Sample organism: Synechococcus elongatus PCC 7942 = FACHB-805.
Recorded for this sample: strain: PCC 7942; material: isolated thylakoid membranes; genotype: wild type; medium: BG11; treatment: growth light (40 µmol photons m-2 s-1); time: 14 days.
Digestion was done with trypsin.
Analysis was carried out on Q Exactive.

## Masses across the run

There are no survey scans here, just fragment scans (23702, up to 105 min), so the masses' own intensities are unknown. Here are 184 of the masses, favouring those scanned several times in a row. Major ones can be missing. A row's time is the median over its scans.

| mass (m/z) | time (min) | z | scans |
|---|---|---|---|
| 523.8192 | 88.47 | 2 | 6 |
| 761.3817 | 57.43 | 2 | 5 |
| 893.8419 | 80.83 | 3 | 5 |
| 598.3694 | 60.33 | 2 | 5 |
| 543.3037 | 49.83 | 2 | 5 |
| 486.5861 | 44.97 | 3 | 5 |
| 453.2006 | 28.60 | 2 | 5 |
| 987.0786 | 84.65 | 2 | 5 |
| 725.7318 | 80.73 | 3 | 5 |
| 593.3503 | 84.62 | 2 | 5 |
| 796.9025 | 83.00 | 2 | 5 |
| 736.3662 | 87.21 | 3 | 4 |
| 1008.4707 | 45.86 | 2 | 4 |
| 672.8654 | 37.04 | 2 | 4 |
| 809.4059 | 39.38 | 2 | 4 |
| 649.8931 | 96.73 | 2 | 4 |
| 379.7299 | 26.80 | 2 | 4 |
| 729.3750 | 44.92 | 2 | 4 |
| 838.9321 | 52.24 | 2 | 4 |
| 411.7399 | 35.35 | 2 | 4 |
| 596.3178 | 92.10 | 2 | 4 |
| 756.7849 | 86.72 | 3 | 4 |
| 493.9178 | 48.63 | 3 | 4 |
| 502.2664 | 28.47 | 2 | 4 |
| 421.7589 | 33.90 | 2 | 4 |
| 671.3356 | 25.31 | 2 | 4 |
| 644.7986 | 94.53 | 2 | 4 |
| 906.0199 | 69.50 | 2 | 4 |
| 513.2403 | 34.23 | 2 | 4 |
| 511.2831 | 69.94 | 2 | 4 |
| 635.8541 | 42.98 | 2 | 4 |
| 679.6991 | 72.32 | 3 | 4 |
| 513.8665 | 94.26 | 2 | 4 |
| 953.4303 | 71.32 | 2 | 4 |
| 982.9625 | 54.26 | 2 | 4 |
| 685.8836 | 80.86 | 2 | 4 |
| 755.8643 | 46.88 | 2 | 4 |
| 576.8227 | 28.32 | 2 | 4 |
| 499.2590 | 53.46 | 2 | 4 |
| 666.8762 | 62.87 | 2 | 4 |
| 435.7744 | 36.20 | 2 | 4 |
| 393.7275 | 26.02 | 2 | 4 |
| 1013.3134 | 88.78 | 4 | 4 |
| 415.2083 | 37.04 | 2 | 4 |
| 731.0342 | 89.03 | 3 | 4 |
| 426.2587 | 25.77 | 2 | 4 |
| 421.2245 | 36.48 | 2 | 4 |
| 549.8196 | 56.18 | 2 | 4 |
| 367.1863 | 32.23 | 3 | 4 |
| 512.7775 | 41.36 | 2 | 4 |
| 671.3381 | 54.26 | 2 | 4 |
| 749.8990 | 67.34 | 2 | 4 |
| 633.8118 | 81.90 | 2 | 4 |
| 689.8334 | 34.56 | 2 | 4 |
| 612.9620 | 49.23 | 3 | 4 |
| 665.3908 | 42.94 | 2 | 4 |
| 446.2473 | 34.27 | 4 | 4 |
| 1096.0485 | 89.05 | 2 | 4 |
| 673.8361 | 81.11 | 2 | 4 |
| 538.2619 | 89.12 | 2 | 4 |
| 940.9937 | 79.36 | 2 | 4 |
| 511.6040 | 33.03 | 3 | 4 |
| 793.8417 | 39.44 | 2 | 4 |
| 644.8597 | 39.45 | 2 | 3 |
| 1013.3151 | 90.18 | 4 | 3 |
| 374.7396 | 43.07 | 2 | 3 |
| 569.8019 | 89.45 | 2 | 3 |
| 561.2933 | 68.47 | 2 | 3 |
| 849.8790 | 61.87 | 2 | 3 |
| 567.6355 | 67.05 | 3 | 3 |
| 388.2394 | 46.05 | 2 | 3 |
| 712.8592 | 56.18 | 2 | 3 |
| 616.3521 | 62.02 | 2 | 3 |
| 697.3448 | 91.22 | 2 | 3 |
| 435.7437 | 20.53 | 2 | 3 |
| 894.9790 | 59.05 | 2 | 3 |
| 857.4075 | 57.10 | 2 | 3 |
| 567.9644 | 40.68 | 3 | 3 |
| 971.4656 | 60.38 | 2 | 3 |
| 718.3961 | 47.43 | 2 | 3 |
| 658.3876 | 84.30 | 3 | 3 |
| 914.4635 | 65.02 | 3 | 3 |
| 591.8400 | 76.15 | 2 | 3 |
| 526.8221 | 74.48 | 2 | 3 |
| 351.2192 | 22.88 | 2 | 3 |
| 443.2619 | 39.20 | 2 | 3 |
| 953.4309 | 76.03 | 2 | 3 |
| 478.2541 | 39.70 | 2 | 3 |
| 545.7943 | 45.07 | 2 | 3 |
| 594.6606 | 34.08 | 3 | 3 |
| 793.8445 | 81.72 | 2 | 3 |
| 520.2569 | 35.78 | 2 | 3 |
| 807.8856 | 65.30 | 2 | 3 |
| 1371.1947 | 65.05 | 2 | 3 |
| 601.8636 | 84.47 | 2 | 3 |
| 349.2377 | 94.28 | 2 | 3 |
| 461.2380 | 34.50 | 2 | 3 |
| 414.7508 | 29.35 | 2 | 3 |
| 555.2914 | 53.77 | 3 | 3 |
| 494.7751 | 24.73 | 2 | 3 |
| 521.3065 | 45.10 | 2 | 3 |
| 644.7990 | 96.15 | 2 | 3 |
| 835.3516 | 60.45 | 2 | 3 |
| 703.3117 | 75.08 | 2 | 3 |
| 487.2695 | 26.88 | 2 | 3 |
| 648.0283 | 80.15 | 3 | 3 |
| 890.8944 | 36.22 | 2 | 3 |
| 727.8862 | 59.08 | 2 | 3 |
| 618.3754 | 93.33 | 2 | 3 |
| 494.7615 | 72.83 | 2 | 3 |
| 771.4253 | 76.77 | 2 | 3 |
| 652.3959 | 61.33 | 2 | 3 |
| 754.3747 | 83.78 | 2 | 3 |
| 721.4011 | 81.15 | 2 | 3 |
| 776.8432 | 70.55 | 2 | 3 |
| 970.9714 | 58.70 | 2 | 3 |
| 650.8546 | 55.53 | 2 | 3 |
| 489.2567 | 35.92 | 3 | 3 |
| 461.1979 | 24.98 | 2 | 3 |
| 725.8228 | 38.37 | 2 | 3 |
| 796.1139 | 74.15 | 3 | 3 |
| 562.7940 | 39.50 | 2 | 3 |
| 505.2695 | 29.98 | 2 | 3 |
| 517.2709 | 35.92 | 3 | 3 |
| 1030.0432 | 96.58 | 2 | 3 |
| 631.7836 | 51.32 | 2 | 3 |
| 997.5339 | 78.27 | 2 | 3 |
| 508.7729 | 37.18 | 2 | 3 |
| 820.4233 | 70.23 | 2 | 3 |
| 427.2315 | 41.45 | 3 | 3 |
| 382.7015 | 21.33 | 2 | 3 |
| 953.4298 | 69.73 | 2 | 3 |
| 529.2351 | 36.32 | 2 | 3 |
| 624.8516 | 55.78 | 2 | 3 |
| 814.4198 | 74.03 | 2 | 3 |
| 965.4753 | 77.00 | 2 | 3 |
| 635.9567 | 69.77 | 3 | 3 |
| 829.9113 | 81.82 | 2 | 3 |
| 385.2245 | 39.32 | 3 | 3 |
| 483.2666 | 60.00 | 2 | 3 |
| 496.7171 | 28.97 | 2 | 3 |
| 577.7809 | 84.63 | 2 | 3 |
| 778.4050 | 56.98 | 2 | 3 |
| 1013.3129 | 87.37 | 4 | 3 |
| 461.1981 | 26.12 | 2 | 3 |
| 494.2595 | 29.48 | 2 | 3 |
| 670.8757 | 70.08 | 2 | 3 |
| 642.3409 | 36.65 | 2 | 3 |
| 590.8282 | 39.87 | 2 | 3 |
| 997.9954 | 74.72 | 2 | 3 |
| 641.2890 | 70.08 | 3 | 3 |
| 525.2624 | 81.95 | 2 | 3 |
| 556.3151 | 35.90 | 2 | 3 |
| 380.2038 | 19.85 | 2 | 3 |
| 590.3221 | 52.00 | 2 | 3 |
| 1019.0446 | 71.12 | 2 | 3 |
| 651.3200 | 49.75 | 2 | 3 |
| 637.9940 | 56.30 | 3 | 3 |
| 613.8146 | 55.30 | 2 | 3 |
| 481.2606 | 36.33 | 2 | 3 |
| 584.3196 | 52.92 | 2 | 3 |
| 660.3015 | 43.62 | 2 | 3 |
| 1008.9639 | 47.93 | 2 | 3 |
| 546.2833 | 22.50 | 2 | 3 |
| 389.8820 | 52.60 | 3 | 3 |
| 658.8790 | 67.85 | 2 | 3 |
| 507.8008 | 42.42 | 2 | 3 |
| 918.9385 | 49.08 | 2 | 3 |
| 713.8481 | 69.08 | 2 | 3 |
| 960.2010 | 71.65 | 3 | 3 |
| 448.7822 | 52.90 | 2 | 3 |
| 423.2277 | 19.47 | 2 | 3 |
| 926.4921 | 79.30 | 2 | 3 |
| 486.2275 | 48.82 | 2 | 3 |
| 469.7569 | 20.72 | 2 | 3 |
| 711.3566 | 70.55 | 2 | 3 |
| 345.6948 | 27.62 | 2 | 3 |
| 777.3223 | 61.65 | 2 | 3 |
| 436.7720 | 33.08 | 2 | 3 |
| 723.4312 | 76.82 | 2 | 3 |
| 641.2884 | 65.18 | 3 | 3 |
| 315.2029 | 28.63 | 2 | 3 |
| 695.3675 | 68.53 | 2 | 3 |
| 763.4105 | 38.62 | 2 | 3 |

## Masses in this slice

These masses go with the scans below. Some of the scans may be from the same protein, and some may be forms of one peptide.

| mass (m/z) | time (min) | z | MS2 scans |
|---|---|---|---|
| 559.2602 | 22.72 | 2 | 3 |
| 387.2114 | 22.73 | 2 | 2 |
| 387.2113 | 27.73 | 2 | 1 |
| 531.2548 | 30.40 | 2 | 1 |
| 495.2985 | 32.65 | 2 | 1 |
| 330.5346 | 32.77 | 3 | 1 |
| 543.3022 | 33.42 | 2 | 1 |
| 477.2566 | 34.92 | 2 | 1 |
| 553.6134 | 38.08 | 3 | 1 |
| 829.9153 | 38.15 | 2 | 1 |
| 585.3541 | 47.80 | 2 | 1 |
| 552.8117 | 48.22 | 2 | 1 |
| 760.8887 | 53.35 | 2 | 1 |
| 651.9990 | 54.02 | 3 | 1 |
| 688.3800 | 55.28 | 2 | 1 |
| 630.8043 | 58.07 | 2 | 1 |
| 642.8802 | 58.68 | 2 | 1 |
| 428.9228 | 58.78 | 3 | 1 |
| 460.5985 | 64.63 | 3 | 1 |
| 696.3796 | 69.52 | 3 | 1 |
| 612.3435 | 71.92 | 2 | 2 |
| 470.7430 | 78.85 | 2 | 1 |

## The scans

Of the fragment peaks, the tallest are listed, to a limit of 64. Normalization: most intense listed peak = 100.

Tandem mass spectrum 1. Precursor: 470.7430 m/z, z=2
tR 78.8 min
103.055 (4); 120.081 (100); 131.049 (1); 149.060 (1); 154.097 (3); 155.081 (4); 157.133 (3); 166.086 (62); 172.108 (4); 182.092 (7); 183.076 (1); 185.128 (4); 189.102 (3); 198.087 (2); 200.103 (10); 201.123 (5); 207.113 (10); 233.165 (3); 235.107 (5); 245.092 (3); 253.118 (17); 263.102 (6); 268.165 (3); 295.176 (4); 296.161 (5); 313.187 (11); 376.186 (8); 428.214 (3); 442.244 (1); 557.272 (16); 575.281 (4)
First choice: QALFDISF
Estimated confidence: high
Explained peaks: 166.09 y_1, 253.12 y_2, 200.10 b_2, 313.19 b_3, 575.28 b_5, 235.11 y_2-H2O, 182.09 b_2-H2O, 183.08 b_2-NH3, 295.18 b_3-H2O, 296.16 b_3-NH3, 442.24 b_4-H2O, 557.27 b_5-H2O, 172.11 a_2, 157.13 internal AL-CO, 185.13 internal AL, 201.12 internal IS, 263.10 internal FD, 376.19 internal LFD, 120.08 Imm-F

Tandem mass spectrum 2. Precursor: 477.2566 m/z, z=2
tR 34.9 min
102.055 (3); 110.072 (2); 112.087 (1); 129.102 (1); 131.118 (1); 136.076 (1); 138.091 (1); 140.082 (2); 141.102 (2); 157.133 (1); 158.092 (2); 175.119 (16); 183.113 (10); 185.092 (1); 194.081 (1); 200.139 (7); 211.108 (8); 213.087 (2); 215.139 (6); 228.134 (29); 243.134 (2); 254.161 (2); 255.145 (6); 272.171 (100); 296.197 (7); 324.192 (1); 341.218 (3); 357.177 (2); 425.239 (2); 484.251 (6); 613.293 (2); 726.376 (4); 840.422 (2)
First choice: LNLEPDPR
Estimated confidence: high
Explained peaks: 175.12 y_1, 272.17 y_2, 484.25 y_4, 613.29 y_5, 726.38 y_6, 840.42 y_7, 228.13 b_2, 341.22 b_3, 158.09 y_1-NH3, 254.16 y_2-H2O, 255.15 y_2-NH3, 211.11 b_2-NH3, 324.19 b_3-NH3, 200.14 a_2, 185.09 internal PD-CO, 213.09 internal PD, 215.14 internal LE-CO, 243.13 internal LE, 357.18 internal NLE, 102.06 Imm-E, 112.09 Imm-R-NH3

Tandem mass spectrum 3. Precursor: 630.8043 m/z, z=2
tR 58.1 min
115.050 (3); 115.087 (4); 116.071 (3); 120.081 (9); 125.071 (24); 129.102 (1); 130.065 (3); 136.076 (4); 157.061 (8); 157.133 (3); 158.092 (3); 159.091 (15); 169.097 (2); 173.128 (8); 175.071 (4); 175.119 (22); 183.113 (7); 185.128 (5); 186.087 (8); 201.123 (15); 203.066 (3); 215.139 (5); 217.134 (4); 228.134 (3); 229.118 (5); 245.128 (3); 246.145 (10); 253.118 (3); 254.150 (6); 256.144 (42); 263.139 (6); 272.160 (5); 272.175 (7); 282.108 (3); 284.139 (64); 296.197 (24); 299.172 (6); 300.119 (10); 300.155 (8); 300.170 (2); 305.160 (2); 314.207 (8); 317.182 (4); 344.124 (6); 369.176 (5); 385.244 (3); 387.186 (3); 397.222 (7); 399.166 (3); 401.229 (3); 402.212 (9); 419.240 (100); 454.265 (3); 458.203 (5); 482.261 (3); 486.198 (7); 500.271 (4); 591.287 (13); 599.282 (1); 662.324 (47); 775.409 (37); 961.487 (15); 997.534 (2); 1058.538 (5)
First choice: SDPWIAGDPFR
Estimated confidence: high
Explained peaks: 175.12 y_1, 419.24 y_3, 591.29 y_5, 662.32 y_6, 775.41 y_7, 961.49 y_8, 1058.54 y_9, 203.07 b_2, 300.12 b_3, 486.20 b_4, 599.28 b_5, 158.09 y_1-NH3, 305.16 y_2-NH3, 401.23 y_3-H2O, 402.21 y_3-NH3, 282.11 b_3-H2O, 175.07 a_2, 458.20 a_4, 157.13 internal IA-CO, 185.13 internal IA, 217.13 internal PF-CO, 245.13 internal PF, 256.14 internal PW-CO, 272.18 internal WI-CO, 284.14 internal PW, 300.17 internal WI, 397.22 internal PWI, 399.17 internal DPW, 120.08 Imm-F, 159.09 Imm-W

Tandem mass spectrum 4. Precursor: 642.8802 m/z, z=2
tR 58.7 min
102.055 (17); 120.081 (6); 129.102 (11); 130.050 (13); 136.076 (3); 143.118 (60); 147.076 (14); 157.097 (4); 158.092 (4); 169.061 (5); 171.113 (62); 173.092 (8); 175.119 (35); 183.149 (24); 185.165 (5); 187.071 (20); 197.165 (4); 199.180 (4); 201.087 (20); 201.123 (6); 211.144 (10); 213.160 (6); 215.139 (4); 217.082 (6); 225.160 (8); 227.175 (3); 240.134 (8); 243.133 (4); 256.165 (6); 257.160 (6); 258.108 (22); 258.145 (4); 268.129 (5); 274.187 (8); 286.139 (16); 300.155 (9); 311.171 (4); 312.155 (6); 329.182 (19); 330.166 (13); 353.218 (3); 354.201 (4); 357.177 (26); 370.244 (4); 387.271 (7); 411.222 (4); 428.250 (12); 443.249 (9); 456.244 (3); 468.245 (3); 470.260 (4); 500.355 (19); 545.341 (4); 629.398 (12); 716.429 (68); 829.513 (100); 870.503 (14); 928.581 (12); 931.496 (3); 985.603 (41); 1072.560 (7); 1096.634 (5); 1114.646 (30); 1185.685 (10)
First choice: VAEGVISELIVR
Estimated confidence: high
Explained peaks: 175.12 y_1, 274.19 y_2, 387.27 y_3, 500.36 y_4, 629.40 y_5, 716.43 y_6, 829.51 y_7, 928.58 y_8, 985.60 y_9, 1114.65 y_10, 1185.69 y_11, 171.11 b_2, 300.16 b_3, 357.18 b_4, 456.24 b_5, 158.09 y_1-NH3, 257.16 y_2-NH3, 370.24 y_3-NH3, 1096.63 y_10-H2O, 143.12 a_2, 329.18 a_4, 428.25 a_5, 129.10 internal GV-CO, 157.10 internal GV, 169.06 internal EG-H2O, 173.09 internal AE-CO, 185.17 internal VI-CO, 187.07 internal EG, 199.18 internal LI-CO, 201.09 internal AE, 201.12 internal IS, 213.16 internal VI, 215.14 internal EL-CO, 217.08 internal SE, 227.18 internal LI, 243.13 internal EL, 258.11 internal AEG, 268.13 internal EGV-H2O, 286.14 internal EGV, 312.16 internal ISE-H2O, 330.17 internal ISE, 443.25 internal ISEL, 102.06 Imm-E

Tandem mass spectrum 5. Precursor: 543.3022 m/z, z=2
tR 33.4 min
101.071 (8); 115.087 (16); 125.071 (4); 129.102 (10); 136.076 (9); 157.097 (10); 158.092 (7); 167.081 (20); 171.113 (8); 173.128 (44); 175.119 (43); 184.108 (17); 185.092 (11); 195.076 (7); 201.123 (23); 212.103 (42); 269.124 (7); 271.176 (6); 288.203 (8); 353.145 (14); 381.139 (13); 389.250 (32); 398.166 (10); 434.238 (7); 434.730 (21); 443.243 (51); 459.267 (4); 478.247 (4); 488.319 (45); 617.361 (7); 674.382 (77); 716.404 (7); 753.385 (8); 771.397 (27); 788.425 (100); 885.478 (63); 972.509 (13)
First choice: ISPNGEVTLR
Estimated confidence: high
Explained peaks: 175.12 y_1, 288.20 y_2, 389.25 y_3, 488.32 y_4, 617.36 y_5, 674.38 y_6, 788.43 y_7, 885.48 y_8, 443.24 y_8^2+, 972.51 y_9, 201.12 b_2, 158.09 y_1-NH3, 271.18 y_2-NH3, 771.40 y_7-NH3, 434.24 y_8-H2O^2+, 434.73 y_8-NH3^2+, 478.25 y_9-NH3^2+, 173.13 a_2, 157.10 internal SP-CO, 167.08 internal SP-H2O, 184.11 internal PN-CO, 185.09 internal SP, 212.10 internal PN, 269.12 internal PNG, 398.17 internal PNGE

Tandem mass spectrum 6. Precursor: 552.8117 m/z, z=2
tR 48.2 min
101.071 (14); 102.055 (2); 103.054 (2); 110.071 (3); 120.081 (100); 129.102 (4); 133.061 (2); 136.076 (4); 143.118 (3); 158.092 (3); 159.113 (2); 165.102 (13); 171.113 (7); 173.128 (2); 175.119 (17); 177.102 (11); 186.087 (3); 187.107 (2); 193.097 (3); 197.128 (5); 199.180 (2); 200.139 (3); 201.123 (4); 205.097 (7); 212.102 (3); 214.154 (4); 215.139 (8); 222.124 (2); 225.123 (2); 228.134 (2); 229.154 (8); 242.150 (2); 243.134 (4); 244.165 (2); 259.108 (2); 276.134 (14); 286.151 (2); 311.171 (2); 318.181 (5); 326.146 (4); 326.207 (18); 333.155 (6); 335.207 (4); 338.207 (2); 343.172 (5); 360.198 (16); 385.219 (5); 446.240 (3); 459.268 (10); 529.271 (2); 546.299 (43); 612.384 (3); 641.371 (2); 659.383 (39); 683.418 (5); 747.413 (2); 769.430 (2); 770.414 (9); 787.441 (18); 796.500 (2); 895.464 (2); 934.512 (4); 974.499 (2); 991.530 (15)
First choice: LGFQLSVGQR
Estimated confidence: high
Explained peaks: 175.12 y_1, 360.20 y_3, 459.27 y_4, 546.30 y_5, 659.38 y_6, 787.44 y_7, 934.51 y_8, 991.53 y_9, 171.11 b_2, 318.18 b_3, 446.24 b_4, 158.09 y_1-NH3, 286.15 y_2-NH3, 343.17 y_3-NH3, 529.27 y_5-NH3, 641.37 y_6-H2O, 769.43 y_7-H2O, 770.41 y_7-NH3, 385.22 y_7-H2O^2+, 974.50 y_9-NH3, 143.12 a_2, 159.11 internal SV-CO, 173.13 internal LS-CO, 177.10 internal GF-CO, 186.09 internal GQ, 187.11 internal SV, 201.12 internal LS, 205.10 internal GF, 214.15 internal QL-CO, 242.15 internal QL, 276.13 internal FQ, 333.16 internal GFQ, 101.07 Imm-Q, 120.08 Imm-F

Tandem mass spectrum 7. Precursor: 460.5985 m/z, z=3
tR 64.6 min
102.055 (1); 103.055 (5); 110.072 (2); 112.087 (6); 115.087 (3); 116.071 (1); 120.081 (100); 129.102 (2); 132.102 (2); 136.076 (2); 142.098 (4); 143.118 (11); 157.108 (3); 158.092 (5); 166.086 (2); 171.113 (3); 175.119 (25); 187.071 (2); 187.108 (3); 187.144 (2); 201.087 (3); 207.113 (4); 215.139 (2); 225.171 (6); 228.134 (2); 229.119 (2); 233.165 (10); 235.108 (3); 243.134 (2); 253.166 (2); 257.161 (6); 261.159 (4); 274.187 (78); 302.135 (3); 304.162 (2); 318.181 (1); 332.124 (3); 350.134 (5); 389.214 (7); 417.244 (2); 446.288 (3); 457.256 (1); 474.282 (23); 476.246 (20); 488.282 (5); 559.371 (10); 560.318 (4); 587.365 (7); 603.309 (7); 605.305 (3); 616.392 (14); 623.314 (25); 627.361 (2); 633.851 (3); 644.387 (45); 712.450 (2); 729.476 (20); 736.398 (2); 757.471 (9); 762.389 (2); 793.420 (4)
First choice: RIFGLGLFSDVR
Estimated confidence: high
Explained peaks: 175.12 y_1, 274.19 y_2, 389.21 y_3, 476.25 y_4, 623.31 y_5, 736.40 y_6, 793.42 y_7, 474.28 b_4, 587.37 b_5, 644.39 b_6, 757.47 b_7, 157.11 y_1-H2O, 158.09 y_1-NH3, 257.16 y_2-NH3, 605.31 y_5-H2O, 253.17 b_2-NH3, 457.26 b_4-NH3, 627.36 b_6-NH3, 446.29 a_4, 559.37 a_5, 616.39 a_6, 729.48 a_7, 143.12 internal GL-CO, 171.11 internal GL, 207.11 internal FS-CO, 228.13 internal GLG, 233.17 internal IF-CO, 235.11 internal FS, 261.16 internal IF, 302.14 internal SDV, 318.18 internal IFG, 332.12 internal FSD-H2O, 350.13 internal FSD, 112.09 Imm-R-NH3, 120.08 Imm-F

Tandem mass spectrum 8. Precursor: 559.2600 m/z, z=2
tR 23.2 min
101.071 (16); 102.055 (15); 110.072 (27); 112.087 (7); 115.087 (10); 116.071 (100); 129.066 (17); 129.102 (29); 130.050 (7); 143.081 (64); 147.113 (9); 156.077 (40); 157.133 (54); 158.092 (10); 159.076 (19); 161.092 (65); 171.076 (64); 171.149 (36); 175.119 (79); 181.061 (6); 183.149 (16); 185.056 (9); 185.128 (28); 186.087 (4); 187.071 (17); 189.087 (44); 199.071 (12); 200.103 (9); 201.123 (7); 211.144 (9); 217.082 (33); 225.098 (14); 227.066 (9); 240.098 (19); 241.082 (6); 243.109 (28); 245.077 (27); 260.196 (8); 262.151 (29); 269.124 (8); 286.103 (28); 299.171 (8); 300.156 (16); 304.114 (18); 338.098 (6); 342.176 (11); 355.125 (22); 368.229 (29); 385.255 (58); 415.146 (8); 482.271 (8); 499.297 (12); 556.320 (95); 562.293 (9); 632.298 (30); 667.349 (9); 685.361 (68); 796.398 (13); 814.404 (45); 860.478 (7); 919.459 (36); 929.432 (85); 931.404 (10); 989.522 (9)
First choice: STDEEGNPIR
Estimated confidence: high
Explained peaks: 175.12 y_1, 385.26 y_3, 499.30 y_4, 556.32 y_5, 685.36 y_6, 814.40 y_7, 929.43 y_8, 189.09 b_2, 304.11 b_3, 158.09 y_1-NH3, 368.23 y_3-NH3, 482.27 y_4-NH3, 667.35 y_6-H2O, 796.40 y_7-H2O, 171.08 b_2-H2O, 286.10 b_3-H2O, 415.15 b_4-H2O, 161.09 a_2, 159.08 internal EG-CO, 183.15 internal PI-CO, 187.07 internal EG, 199.07 internal TD-H2O, 211.14 internal PI, 217.08 internal TD, 227.07 internal DE-H2O, 245.08 internal DE, 269.12 internal GNP, 102.06 Imm-E, 112.09 Imm-R-NH3

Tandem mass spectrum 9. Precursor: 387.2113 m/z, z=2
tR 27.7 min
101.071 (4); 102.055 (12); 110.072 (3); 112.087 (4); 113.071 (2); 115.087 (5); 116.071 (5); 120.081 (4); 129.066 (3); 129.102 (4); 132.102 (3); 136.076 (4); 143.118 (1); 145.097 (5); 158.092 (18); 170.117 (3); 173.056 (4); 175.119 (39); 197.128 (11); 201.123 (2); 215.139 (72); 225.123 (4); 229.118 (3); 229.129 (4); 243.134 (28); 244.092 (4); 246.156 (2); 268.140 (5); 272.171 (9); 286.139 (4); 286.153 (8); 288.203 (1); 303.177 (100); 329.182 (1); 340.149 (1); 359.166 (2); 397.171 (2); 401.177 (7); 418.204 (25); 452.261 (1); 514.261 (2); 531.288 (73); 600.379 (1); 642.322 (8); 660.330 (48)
First choice: IELDGAR
Estimated confidence: high
Explained peaks: 175.12 y_1, 246.16 y_2, 303.18 y_3, 418.20 y_4, 531.29 y_5, 660.33 y_6, 243.13 b_2, 158.09 y_1-NH3, 229.13 y_2-NH3, 286.15 y_3-NH3, 401.18 y_4-NH3, 514.26 y_5-NH3, 642.32 y_6-H2O, 225.12 b_2-H2O, 215.14 a_2, 101.07 internal GA-CO, 129.07 internal GA, 173.06 internal DG, 201.12 internal LD-CO, 229.12 internal LD, 244.09 internal DGA, 286.14 internal LDG, 102.06 Imm-E, 112.09 Imm-R-NH3

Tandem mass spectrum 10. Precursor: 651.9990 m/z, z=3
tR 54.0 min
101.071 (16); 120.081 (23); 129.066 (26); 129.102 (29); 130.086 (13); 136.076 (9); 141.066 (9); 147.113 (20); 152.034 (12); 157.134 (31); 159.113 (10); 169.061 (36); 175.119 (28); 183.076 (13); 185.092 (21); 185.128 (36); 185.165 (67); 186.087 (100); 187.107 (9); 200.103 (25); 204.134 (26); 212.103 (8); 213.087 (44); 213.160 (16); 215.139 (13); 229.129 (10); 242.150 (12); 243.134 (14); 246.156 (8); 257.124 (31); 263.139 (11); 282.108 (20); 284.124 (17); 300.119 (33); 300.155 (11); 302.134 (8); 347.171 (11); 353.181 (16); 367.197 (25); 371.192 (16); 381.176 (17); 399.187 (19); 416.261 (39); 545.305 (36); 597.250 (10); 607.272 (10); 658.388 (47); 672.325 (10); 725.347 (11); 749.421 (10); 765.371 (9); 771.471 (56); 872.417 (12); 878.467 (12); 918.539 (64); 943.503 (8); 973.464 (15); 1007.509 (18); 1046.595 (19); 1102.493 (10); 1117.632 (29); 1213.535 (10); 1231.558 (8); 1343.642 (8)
First choice: VLPDSVIQETFKDDYGK
Estimated confidence: high
Explained peaks: 147.11 y_1, 204.13 y_2, 367.20 y_3, 597.25 y_5, 725.35 y_6, 872.42 y_7, 973.46 y_8, 1102.49 y_9, 1343.64 y_11, 672.33 y_11^2+, 765.37 y_13^2+, 213.16 b_2, 129.10 y_1-H2O, 130.09 y_1-NH3, 187.11 y_2-NH3, 1213.54 y_10-NH3, 607.27 y_10-NH3^2+, 185.17 a_2, 282.11 internal PDS-H2O, 284.12 internal DSV-H2O, 300.12 internal PDS, 302.13 internal DSV, 353.18 internal IQE-H2O, 371.19 internal IQE, 399.19 internal PDSV, 101.07 Imm-Q, 120.08 Imm-F, 136.08 Imm-Y

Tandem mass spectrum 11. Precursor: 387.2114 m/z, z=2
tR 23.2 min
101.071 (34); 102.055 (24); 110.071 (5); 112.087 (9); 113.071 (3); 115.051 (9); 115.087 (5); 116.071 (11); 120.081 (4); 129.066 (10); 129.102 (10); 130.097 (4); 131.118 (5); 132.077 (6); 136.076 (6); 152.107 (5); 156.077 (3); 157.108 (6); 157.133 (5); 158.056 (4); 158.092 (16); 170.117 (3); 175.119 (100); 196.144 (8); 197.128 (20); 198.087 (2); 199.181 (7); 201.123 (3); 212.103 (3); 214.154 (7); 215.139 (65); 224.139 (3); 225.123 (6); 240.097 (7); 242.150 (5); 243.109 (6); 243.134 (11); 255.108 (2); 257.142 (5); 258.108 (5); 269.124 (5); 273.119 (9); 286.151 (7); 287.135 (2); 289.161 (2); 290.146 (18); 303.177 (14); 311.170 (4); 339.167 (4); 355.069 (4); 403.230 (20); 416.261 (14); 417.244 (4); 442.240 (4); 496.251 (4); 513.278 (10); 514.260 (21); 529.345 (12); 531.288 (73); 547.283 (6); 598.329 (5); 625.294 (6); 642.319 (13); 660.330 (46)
The same precursor as scan 9, but 5 min earlier. Recurring here: that scan's b_2, y_1, y_3, y_5 and y_6.
First choice: IELDGAR
Estimated confidence: medium
Could also be: IEDLGAR (very low)
Explained peaks, assuming the first: 175.12 y_1, 303.18 y_3, 531.29 y_5, 660.33 y_6, 243.13 b_2, 157.11 y_1-H2O, 158.09 y_1-NH3, 286.15 y_3-NH3, 513.28 y_5-H2O, 514.26 y_5-NH3, 257.14 y_5-H2O^2+, 642.32 y_6-H2O, 225.12 b_2-H2O, 215.14 a_2, 101.07 internal GA-CO, 129.07 internal GA, 102.06 Imm-E, 112.09 Imm-R-NH3

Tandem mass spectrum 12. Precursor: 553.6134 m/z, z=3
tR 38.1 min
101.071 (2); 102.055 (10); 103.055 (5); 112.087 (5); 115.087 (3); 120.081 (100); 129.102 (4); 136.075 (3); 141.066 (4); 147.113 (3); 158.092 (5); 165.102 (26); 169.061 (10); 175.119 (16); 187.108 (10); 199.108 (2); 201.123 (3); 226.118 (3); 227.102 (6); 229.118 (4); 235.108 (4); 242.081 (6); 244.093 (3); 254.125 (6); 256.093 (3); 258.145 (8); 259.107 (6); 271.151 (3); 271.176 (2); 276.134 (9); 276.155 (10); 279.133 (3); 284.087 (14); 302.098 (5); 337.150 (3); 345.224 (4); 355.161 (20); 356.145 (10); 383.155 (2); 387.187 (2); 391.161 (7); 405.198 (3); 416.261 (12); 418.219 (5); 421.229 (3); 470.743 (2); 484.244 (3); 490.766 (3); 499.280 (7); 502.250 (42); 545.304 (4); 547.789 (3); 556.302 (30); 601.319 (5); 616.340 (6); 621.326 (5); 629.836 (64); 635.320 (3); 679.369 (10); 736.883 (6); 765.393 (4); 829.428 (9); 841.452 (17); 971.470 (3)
First choice: EGDVFNRPQAEAGLR
Estimated confidence: high
Explained peaks: 175.12 y_1, 345.22 y_3, 416.26 y_4, 545.30 y_5, 616.34 y_6, 841.45 y_8, 421.23 y_8^2+, 499.28 y_9^2+, 556.30 y_10^2+, 629.84 y_11^2+, 679.37 y_12^2+, 736.88 y_13^2+, 765.39 y_14^2+, 302.10 b_3, 158.09 y_1-NH3, 271.18 y_2-NH3, 490.77 y_9-NH3^2+, 547.79 y_10-NH3^2+, 621.33 y_11-NH3^2+, 169.06 b_2-H2O, 284.09 b_3-H2O, 383.16 b_4-H2O, 102.06 a_1, 226.12 internal PQ, 271.15 internal NR, 418.22 internal FNR, 101.07 Imm-Q, 112.09 Imm-R-NH3, 120.08 Imm-F

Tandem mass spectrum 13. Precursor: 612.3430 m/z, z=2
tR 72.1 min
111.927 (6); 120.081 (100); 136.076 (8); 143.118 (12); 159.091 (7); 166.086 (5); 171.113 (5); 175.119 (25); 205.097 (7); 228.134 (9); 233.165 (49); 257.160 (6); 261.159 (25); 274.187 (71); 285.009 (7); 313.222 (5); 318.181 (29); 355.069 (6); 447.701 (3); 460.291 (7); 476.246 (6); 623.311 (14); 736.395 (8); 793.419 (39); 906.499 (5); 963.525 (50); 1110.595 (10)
Compared with scan 7, this peptide measures about 156.10 Da lighter. Recurring here: that scan's y_1, y_2, y_4, y_5, y_6 and y_7. Moved by the same mass: scan 7's b_4 to 318.18 (b_3 here).
First choice: IFGLGLFSDVR
Estimated confidence: high
Explained peaks: 175.12 y_1, 274.19 y_2, 476.25 y_4, 623.31 y_5, 736.40 y_6, 793.42 y_7, 906.50 y_8, 963.53 y_9, 1110.60 y_10, 261.16 b_2, 318.18 b_3, 257.16 y_2-NH3, 233.17 a_2, 143.12 internal GL-CO, 171.11 internal GL, 205.10 internal FG, 228.13 internal GLG, 120.08 Imm-F

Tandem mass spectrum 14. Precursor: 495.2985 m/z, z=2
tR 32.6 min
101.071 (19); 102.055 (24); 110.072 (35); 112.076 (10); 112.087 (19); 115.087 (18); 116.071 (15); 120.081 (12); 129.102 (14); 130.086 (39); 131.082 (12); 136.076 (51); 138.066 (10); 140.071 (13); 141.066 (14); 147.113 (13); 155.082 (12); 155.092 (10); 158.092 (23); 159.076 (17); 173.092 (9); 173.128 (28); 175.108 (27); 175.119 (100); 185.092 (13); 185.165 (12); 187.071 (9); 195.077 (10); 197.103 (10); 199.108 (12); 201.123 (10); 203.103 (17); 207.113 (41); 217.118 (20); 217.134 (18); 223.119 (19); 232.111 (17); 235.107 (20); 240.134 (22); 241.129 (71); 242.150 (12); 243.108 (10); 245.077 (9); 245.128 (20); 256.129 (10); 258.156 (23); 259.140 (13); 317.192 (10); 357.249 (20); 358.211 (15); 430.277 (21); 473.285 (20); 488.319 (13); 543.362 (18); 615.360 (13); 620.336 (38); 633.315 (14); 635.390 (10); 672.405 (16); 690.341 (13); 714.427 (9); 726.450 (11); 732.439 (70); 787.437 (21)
First choice: TRPFIVTR
Estimated confidence: high
Explained peaks: 175.12 y_1, 488.32 y_4, 635.39 y_5, 732.44 y_6, 258.16 b_2, 615.36 b_5, 714.43 b_6, 158.09 y_1-NH3, 259.14 y_2-NH3, 358.21 y_3-NH3, 241.13 b_2-NH3, 112.09 Imm-R-NH3, 120.08 Imm-F

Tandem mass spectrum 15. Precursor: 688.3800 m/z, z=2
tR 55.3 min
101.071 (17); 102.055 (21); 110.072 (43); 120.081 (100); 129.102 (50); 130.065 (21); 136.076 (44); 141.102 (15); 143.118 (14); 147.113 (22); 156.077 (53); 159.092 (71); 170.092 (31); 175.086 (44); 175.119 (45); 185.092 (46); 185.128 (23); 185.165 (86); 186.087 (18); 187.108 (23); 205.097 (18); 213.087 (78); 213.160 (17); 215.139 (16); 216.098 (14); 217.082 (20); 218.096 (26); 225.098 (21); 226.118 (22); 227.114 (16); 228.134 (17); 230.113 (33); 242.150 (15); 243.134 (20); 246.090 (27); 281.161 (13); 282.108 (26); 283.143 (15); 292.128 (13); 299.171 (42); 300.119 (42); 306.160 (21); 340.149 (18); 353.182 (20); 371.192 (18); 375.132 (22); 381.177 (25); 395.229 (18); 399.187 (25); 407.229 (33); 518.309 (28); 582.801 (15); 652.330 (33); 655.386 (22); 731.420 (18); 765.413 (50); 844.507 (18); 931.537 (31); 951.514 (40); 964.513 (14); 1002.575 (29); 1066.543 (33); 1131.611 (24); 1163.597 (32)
Relative to scan 10, this peptide measures about 578.23 Da lighter. Shared peaks include that scan's b_2 and y_1. Shifted by that mass: scan 10's y_8 to 395.23 (y_3 here), y_11 to 765.41 (y_6 here).
First choice: VLPDSVIQETFK
Estimated confidence: fairly high
Explained peaks: 147.11 y_1, 395.23 y_3, 652.33 y_5, 765.41 y_6, 951.51 y_8, 1066.54 y_9, 1163.60 y_10, 213.16 b_2, 129.10 y_1-H2O, 407.23 b_4-H2O, 185.17 a_2, 282.11 internal PDS-H2O, 300.12 internal PDS, 353.18 internal IQE-H2O, 371.19 internal IQE, 399.19 internal PDSV, 101.07 Imm-Q, 102.06 Imm-E, 120.08 Imm-F

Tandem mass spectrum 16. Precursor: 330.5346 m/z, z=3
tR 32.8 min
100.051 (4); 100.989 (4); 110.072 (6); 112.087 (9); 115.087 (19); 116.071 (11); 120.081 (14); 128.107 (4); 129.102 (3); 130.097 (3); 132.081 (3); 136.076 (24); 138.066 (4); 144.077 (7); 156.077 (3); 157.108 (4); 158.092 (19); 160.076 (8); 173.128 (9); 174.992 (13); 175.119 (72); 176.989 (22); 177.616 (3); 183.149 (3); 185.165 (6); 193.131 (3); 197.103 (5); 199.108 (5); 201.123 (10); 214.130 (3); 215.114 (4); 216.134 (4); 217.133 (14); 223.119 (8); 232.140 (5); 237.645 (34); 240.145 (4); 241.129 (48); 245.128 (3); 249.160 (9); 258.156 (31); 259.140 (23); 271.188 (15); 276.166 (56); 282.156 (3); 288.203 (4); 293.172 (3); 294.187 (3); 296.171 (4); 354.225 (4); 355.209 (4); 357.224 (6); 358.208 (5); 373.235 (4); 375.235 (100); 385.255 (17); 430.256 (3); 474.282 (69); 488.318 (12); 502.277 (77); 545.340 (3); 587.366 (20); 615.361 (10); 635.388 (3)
The same neutral mass as scan 14, at another charge and at about the same time. The peaks in common include scan 14's b_2, b_5, y_1, y_4 and y_5.
First choice: TRPFIVTR
Estimated confidence: high
Explained peaks: 175.12 y_1, 276.17 y_2, 375.24 y_3, 488.32 y_4, 635.39 y_5, 258.16 b_2, 355.21 b_3, 502.28 b_4, 615.36 b_5, 157.11 y_1-H2O, 158.09 y_1-NH3, 259.14 y_2-NH3, 357.22 y_3-H2O, 358.21 y_3-NH3, 240.15 b_2-H2O, 241.13 b_2-NH3, 474.28 a_4, 587.37 a_5, 173.13 internal VT-CO, 201.12 internal VT, 217.13 internal PF-CO, 245.13 internal PF, 112.09 Imm-R-NH3, 120.08 Imm-F

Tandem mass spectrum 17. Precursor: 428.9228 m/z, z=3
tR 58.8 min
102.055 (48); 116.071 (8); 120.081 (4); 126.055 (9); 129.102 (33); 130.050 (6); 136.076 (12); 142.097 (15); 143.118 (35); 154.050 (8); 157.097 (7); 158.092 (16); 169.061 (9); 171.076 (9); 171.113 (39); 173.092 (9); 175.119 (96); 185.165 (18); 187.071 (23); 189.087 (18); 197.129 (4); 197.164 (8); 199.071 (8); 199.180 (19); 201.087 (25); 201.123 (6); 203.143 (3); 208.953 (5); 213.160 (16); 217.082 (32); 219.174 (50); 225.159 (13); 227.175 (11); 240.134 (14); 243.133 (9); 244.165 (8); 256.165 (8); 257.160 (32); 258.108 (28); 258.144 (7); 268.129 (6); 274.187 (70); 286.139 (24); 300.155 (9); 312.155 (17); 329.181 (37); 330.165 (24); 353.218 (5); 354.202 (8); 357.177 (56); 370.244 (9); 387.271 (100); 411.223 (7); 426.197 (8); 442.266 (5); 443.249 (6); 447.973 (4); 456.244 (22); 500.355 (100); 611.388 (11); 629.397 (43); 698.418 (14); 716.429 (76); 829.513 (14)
The same neutral mass as scan 4, in a different charge state and at about the same time. The peaks in common include that scan's b_5, y_1, y_2, y_3, y_4, y_5, y_6 and y_7.
First choice: VAEGVISELIVR
Estimated confidence: high
Explained peaks: 175.12 y_1, 274.19 y_2, 387.27 y_3, 500.36 y_4, 629.40 y_5, 716.43 y_6, 829.51 y_7, 171.11 b_2, 300.16 b_3, 357.18 b_4, 456.24 b_5, 158.09 y_1-NH3, 257.16 y_2-NH3, 370.24 y_3-NH3, 611.39 y_5-H2O, 698.42 y_6-H2O, 143.12 a_2, 329.18 a_4, 129.10 internal GV-CO, 157.10 internal GV, 169.06 internal EG-H2O, 173.09 internal AE-CO, 185.17 internal VI-CO, 187.07 internal EG, 189.09 internal SE-CO, 199.07 internal SE-H2O, 199.18 internal LI-CO, 201.09 internal AE, 201.12 internal IS, 213.16 internal VI, 217.08 internal SE, 227.18 internal LI, 243.13 internal EL, 258.11 internal AEG, 268.13 internal EGV-H2O, 286.14 internal EGV, 312.16 internal ISE-H2O, 330.17 internal ISE, 443.25 internal ISEL, 102.06 Imm-E

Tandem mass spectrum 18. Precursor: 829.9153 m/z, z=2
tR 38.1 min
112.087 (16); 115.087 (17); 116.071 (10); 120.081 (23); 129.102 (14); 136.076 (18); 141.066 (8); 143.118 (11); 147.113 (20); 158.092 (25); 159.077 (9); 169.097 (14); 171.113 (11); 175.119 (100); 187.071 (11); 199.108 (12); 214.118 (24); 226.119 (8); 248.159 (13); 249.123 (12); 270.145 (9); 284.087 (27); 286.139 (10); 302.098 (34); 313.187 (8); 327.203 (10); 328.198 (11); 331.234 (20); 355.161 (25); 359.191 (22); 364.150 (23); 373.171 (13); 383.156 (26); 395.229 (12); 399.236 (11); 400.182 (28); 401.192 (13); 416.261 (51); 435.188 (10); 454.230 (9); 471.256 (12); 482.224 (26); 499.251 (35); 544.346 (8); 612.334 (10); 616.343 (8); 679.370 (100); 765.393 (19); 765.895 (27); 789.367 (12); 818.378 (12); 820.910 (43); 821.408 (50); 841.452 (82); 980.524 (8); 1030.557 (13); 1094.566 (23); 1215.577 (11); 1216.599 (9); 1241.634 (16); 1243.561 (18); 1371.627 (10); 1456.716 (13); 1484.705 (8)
The same neutral mass as scan 12, in a different charge state and at about the same time. The peaks in common include that scan's b_3, y_1, y_4, y_6, y_8, y_12^2+ and y_14^2+.
First choice: EGDVFNRPQAEAGLR
Estimated confidence: high
Explained peaks: 175.12 y_1, 416.26 y_4, 616.34 y_6, 841.45 y_8, 679.37 y_12^2+, 765.39 y_14^2+, 187.07 b_2, 302.10 b_3, 818.38 b_7, 1243.56 b_11, 1371.63 b_13, 1484.71 b_14, 158.09 y_1-NH3, 328.20 y_3-NH3, 399.24 y_4-NH3, 980.52 y_9-NH3, 1094.57 y_10-NH3, 1241.63 y_11-NH3, 284.09 b_3-H2O, 383.16 b_4-H2O, 159.08 a_2, 1215.58 a_11, 1456.72 a_14, 820.91 prec-H2O^2+, 821.41 prec-NH3^2+, 143.12 internal GL-CO, 171.11 internal GL, 226.12 internal PQ, 400.18 internal QAEA, 112.09 Imm-R-NH3, 120.08 Imm-F, 765.90 y_14^2+ isotope

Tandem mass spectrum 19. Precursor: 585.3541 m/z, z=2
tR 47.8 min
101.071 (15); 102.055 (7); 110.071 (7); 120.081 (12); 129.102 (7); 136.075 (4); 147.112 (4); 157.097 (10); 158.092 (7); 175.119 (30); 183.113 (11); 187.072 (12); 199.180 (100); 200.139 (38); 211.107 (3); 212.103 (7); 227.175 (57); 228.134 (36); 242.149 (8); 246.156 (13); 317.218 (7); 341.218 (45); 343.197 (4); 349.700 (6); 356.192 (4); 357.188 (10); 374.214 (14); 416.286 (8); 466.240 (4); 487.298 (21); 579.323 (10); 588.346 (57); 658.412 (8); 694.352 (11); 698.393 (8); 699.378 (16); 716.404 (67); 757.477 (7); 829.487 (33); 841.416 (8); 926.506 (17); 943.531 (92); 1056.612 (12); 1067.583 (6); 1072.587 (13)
First choice: ILNLQTLQAR
Estimated confidence: high
Explained peaks: 175.12 y_1, 246.16 y_2, 374.21 y_3, 487.30 y_4, 588.35 y_5, 716.40 y_6, 829.49 y_7, 943.53 y_8, 1056.61 y_9, 227.18 b_2, 341.22 b_3, 158.09 y_1-NH3, 357.19 y_3-NH3, 698.39 y_6-H2O, 699.38 y_6-NH3, 349.70 y_6-H2O^2+, 926.51 y_8-NH3, 199.18 a_2, 200.14 internal LN-CO, 228.13 internal LN, 242.15 internal LQ, 343.20 internal LQT, 356.19 internal NLQ, 101.07 Imm-Q

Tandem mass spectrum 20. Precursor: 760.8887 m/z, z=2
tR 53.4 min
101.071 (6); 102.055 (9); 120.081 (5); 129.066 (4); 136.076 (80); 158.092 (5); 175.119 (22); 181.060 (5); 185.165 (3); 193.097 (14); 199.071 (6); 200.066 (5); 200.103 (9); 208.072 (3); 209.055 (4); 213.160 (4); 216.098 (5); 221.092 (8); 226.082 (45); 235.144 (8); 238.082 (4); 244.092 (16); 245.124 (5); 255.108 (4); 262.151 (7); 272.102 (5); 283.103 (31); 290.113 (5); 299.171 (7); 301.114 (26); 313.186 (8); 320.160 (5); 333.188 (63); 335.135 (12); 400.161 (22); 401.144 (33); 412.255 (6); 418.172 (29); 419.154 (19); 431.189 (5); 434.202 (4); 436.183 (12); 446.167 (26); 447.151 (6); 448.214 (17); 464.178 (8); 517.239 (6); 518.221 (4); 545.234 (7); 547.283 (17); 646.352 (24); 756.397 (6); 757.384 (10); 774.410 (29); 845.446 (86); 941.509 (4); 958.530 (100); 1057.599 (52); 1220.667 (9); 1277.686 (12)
First choice: ENGYVLAQVVDASR
Estimated confidence: high
Explained peaks: 175.12 y_1, 262.15 y_2, 333.19 y_3, 448.21 y_4, 547.28 y_5, 646.35 y_6, 774.41 y_7, 845.45 y_8, 958.53 y_9, 1057.60 y_10, 1220.67 y_11, 1277.69 y_12, 244.09 b_2, 301.11 b_3, 464.18 b_4, 158.09 y_1-NH3, 245.12 y_2-NH3, 431.19 y_4-NH3, 756.40 y_7-H2O, 757.38 y_7-NH3, 941.51 y_9-NH3, 226.08 b_2-H2O, 283.10 b_3-H2O, 446.17 b_4-H2O, 447.15 b_4-NH3, 545.23 b_5-H2O, 102.06 a_1, 216.10 a_2, 436.18 a_4, 185.17 internal VL-CO, 193.10 internal GY-CO, 200.10 internal AQ, 213.16 internal VL, 221.09 internal GY, 299.17 internal AQV, 313.19 internal LAQ, 320.16 internal GYV, 335.14 internal NGY, 412.26 internal VLAQ, 434.20 internal NGYV, 101.07 Imm-Q, 136.08 Imm-Y

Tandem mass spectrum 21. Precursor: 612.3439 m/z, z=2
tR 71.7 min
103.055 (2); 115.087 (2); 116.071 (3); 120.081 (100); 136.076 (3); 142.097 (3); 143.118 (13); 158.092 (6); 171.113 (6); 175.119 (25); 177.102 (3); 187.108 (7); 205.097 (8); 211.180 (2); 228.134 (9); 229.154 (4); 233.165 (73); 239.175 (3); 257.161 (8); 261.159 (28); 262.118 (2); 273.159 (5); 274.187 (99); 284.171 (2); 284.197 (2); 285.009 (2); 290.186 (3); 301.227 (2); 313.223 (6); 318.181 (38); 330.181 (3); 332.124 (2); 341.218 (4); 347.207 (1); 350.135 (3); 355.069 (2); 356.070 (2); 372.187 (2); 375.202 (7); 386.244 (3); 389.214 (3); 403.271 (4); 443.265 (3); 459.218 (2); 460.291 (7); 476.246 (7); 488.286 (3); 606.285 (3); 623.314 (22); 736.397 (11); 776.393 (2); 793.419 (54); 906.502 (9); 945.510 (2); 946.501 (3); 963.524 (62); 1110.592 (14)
Same precursor as scan 13 and at about the same time. Shared peaks include that scan's y_2, y_4, y_5, y_6, y_7, y_8, y_9 and y_10.
First choice: IFGLGLFSDVR
Estimated confidence: high
Explained peaks: 175.12 y_1, 274.19 y_2, 389.21 y_3, 476.25 y_4, 623.31 y_5, 736.40 y_6, 793.42 y_7, 906.50 y_8, 963.52 y_9, 1110.59 y_10, 261.16 b_2, 318.18 b_3, 488.29 b_5, 158.09 y_1-NH3, 257.16 y_2-NH3, 372.19 y_3-NH3, 459.22 y_4-NH3, 606.29 y_5-NH3, 776.39 y_7-NH3, 945.51 y_9-H2O, 946.50 y_9-NH3, 233.17 a_2, 290.19 a_3, 460.29 a_5, 143.12 internal GL-CO, 171.11 internal GL, 177.10 internal FG-CO, 205.10 internal FG, 228.13 internal GLG, 284.20 internal LGL, 332.12 internal FSD-H2O, 341.22 internal GLGL, 350.14 internal FSD, 375.20 internal FGLG, 120.08 Imm-F

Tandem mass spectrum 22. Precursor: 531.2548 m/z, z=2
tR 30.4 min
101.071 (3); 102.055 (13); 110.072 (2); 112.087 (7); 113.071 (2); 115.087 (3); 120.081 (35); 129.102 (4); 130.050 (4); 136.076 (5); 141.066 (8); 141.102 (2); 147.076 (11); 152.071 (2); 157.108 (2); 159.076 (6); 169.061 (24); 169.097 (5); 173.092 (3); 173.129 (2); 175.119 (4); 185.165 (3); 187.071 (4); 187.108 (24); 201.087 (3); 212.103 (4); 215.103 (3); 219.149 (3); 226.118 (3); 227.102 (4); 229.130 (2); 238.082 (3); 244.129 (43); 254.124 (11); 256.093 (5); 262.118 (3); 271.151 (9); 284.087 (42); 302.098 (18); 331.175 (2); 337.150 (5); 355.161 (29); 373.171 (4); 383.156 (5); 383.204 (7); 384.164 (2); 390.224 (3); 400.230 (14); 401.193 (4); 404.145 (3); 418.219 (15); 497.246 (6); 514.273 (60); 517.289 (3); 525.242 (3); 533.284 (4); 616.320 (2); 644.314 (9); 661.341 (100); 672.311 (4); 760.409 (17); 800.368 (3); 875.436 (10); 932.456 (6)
Relative to scan 18, this peptide measures about 597.32 Da lighter. The peaks in common include scan 18's b_2 and b_3. Shifted by that mass: that scan's y_8 to 244.13 (y_2 here).
First choice: EGDVFNRPQ
Estimated confidence: high
Explained peaks: 147.08 y_1, 244.13 y_2, 400.23 y_3, 514.27 y_4, 661.34 y_5, 331.18 y_5^2+, 760.41 y_6, 875.44 y_7, 932.46 y_8, 187.07 b_2, 302.10 b_3, 130.05 y_1-NH3, 226.12 y_2-H2O, 227.10 y_2-NH3, 383.20 y_3-NH3, 497.25 y_4-NH3, 644.31 y_5-NH3, 169.06 b_2-H2O, 284.09 b_3-H2O, 383.16 b_4-H2O, 800.37 b_7-H2O, 102.06 a_1, 159.08 a_2, 187.11 internal DV-CO, 215.10 internal DV, 262.12 internal FN, 271.15 internal NR, 418.22 internal FNR, 517.29 internal VFNR, 101.07 Imm-Q, 112.09 Imm-R-NH3, 120.08 Imm-F

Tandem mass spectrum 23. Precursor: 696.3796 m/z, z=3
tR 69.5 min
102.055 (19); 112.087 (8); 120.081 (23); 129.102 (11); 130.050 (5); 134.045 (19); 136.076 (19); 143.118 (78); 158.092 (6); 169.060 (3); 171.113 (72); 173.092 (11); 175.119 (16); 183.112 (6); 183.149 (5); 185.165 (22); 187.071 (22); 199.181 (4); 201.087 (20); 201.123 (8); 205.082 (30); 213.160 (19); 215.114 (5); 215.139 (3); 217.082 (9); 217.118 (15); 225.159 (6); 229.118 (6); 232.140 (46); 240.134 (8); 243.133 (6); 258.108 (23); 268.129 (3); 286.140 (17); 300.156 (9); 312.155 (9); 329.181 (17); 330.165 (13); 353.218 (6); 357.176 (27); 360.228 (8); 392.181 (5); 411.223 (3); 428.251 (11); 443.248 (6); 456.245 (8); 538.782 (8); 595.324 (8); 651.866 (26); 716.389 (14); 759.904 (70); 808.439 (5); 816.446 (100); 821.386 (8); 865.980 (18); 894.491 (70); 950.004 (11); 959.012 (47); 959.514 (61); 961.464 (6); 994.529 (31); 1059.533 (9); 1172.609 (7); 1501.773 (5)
Compared with scan 17, this peptide measures about 802.37 Da heavier. The peaks in common include scan 17's b_2, b_3, b_4, b_5 and y_1.
First choice: VAEGVISELIVRFQNAEGR
Estimated confidence: high
Explained peaks: 175.12 y_1, 232.14 y_2, 821.39 y_7, 538.78 y_9^2+, 595.32 y_10^2+, 651.87 y_11^2+, 716.39 y_12^2+, 759.90 y_13^2+, 816.45 y_14^2+, 865.98 y_15^2+, 894.49 y_16^2+, 959.01 y_17^2+, 994.53 y_18^2+, 171.11 b_2, 300.16 b_3, 357.18 b_4, 456.25 b_5, 158.09 y_1-NH3, 215.11 y_2-NH3, 1059.53 y_9-NH3, 1172.61 y_10-NH3, 1501.77 y_13-NH3, 950.00 y_17-H2O^2+, 143.12 a_2, 329.18 a_4, 428.25 a_5, 169.06 internal EG-H2O, 173.09 internal AE-CO, 183.11 internal IS-H2O, 185.17 internal VI-CO, 187.07 internal EG, 201.09 internal AE, 201.12 internal IS, 213.16 internal VI, 215.14 internal EL-CO, 217.08 internal SE, 243.13 internal EL, 258.11 internal AEG, 268.13 internal EGV-H2O, 286.14 internal EGV, 312.16 internal ISE-H2O, 330.17 internal ISE, 443.25 internal ISEL, 102.06 Imm-E, 112.09 Imm-R-NH3, 120.08 Imm-F, 959.51 y_17^2+ isotope

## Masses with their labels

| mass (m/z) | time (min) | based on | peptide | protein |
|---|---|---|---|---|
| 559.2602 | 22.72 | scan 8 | STDEEGNPIR | Outer envelope membrane protein (Q31PR1) |
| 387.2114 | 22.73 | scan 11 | IELDGAR (uncertain) | Outer envelope membrane protein (Q31PR1), if the peptide is right |
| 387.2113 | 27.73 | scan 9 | IELDGAR | Outer envelope membrane protein (Q31PR1) |
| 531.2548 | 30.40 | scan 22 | EGDVFNRPQ | Outer envelope membrane protein (Q31PR1) |
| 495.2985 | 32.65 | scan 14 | TRPFIVTR | Outer envelope membrane protein (Q31PR1) |
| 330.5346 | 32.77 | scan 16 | TRPFIVTR | Outer envelope membrane protein (Q31PR1) |
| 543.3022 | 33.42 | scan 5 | ISPNGEVTLR | Outer envelope membrane protein (Q31PR1) |
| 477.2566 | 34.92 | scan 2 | LNLEPDPR | Outer envelope membrane protein (Q31PR1) |
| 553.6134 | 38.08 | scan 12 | EGDVFNRPQAEAGLR | Outer envelope membrane protein (Q31PR1) |
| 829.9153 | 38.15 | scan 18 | EGDVFNRPQAEAGLR | Outer envelope membrane protein (Q31PR1) |
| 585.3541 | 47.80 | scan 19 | ILNLQTLQAR | Outer envelope membrane protein (Q31PR1) |
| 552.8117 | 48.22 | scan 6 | LGFQLSVGQR | Outer envelope membrane protein (Q31PR1) |
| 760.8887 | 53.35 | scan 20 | ENGYVLAQVVDASR | Outer envelope membrane protein (Q31PR1) |
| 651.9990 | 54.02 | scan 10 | VLPDSVIQETFKDDYGK | Outer envelope membrane protein (Q31PR1) |
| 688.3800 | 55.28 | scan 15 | VLPDSVIQETFK | Outer envelope membrane protein (Q31PR1) |
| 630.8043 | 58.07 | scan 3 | SDPWIAGDPFR | Outer envelope membrane protein (Q31PR1) |
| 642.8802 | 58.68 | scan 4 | VAEGVISELIVR | Outer envelope membrane protein (Q31PR1) |
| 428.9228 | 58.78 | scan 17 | VAEGVISELIVR | Outer envelope membrane protein (Q31PR1) |
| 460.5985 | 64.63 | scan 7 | RIFGLGLFSDVR | Outer envelope membrane protein (Q31PR1) |
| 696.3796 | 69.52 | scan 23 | VAEGVISELIVRFQNAEGR | Outer envelope membrane protein (Q31PR1) |
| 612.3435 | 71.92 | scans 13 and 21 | IFGLGLFSDVR | Outer envelope membrane protein (Q31PR1) |
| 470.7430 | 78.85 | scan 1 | QALFDISF | Outer envelope membrane protein (Q31PR1) |

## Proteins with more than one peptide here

- Scans 1, 2, 3, 4, 5, 6, 7, 8, 9, 10, 12, 13, 14, 15, 16, 17, 18, 19, 20, 21, 22 and 23: 18 peptides of Outer envelope membrane protein (Synpcc7942_0928, Q31PR1). These scans cover residues 199-232, 242-294, 297-304, 310-344 and 393-421 of its 721 residues. Scan 11 may belong here too.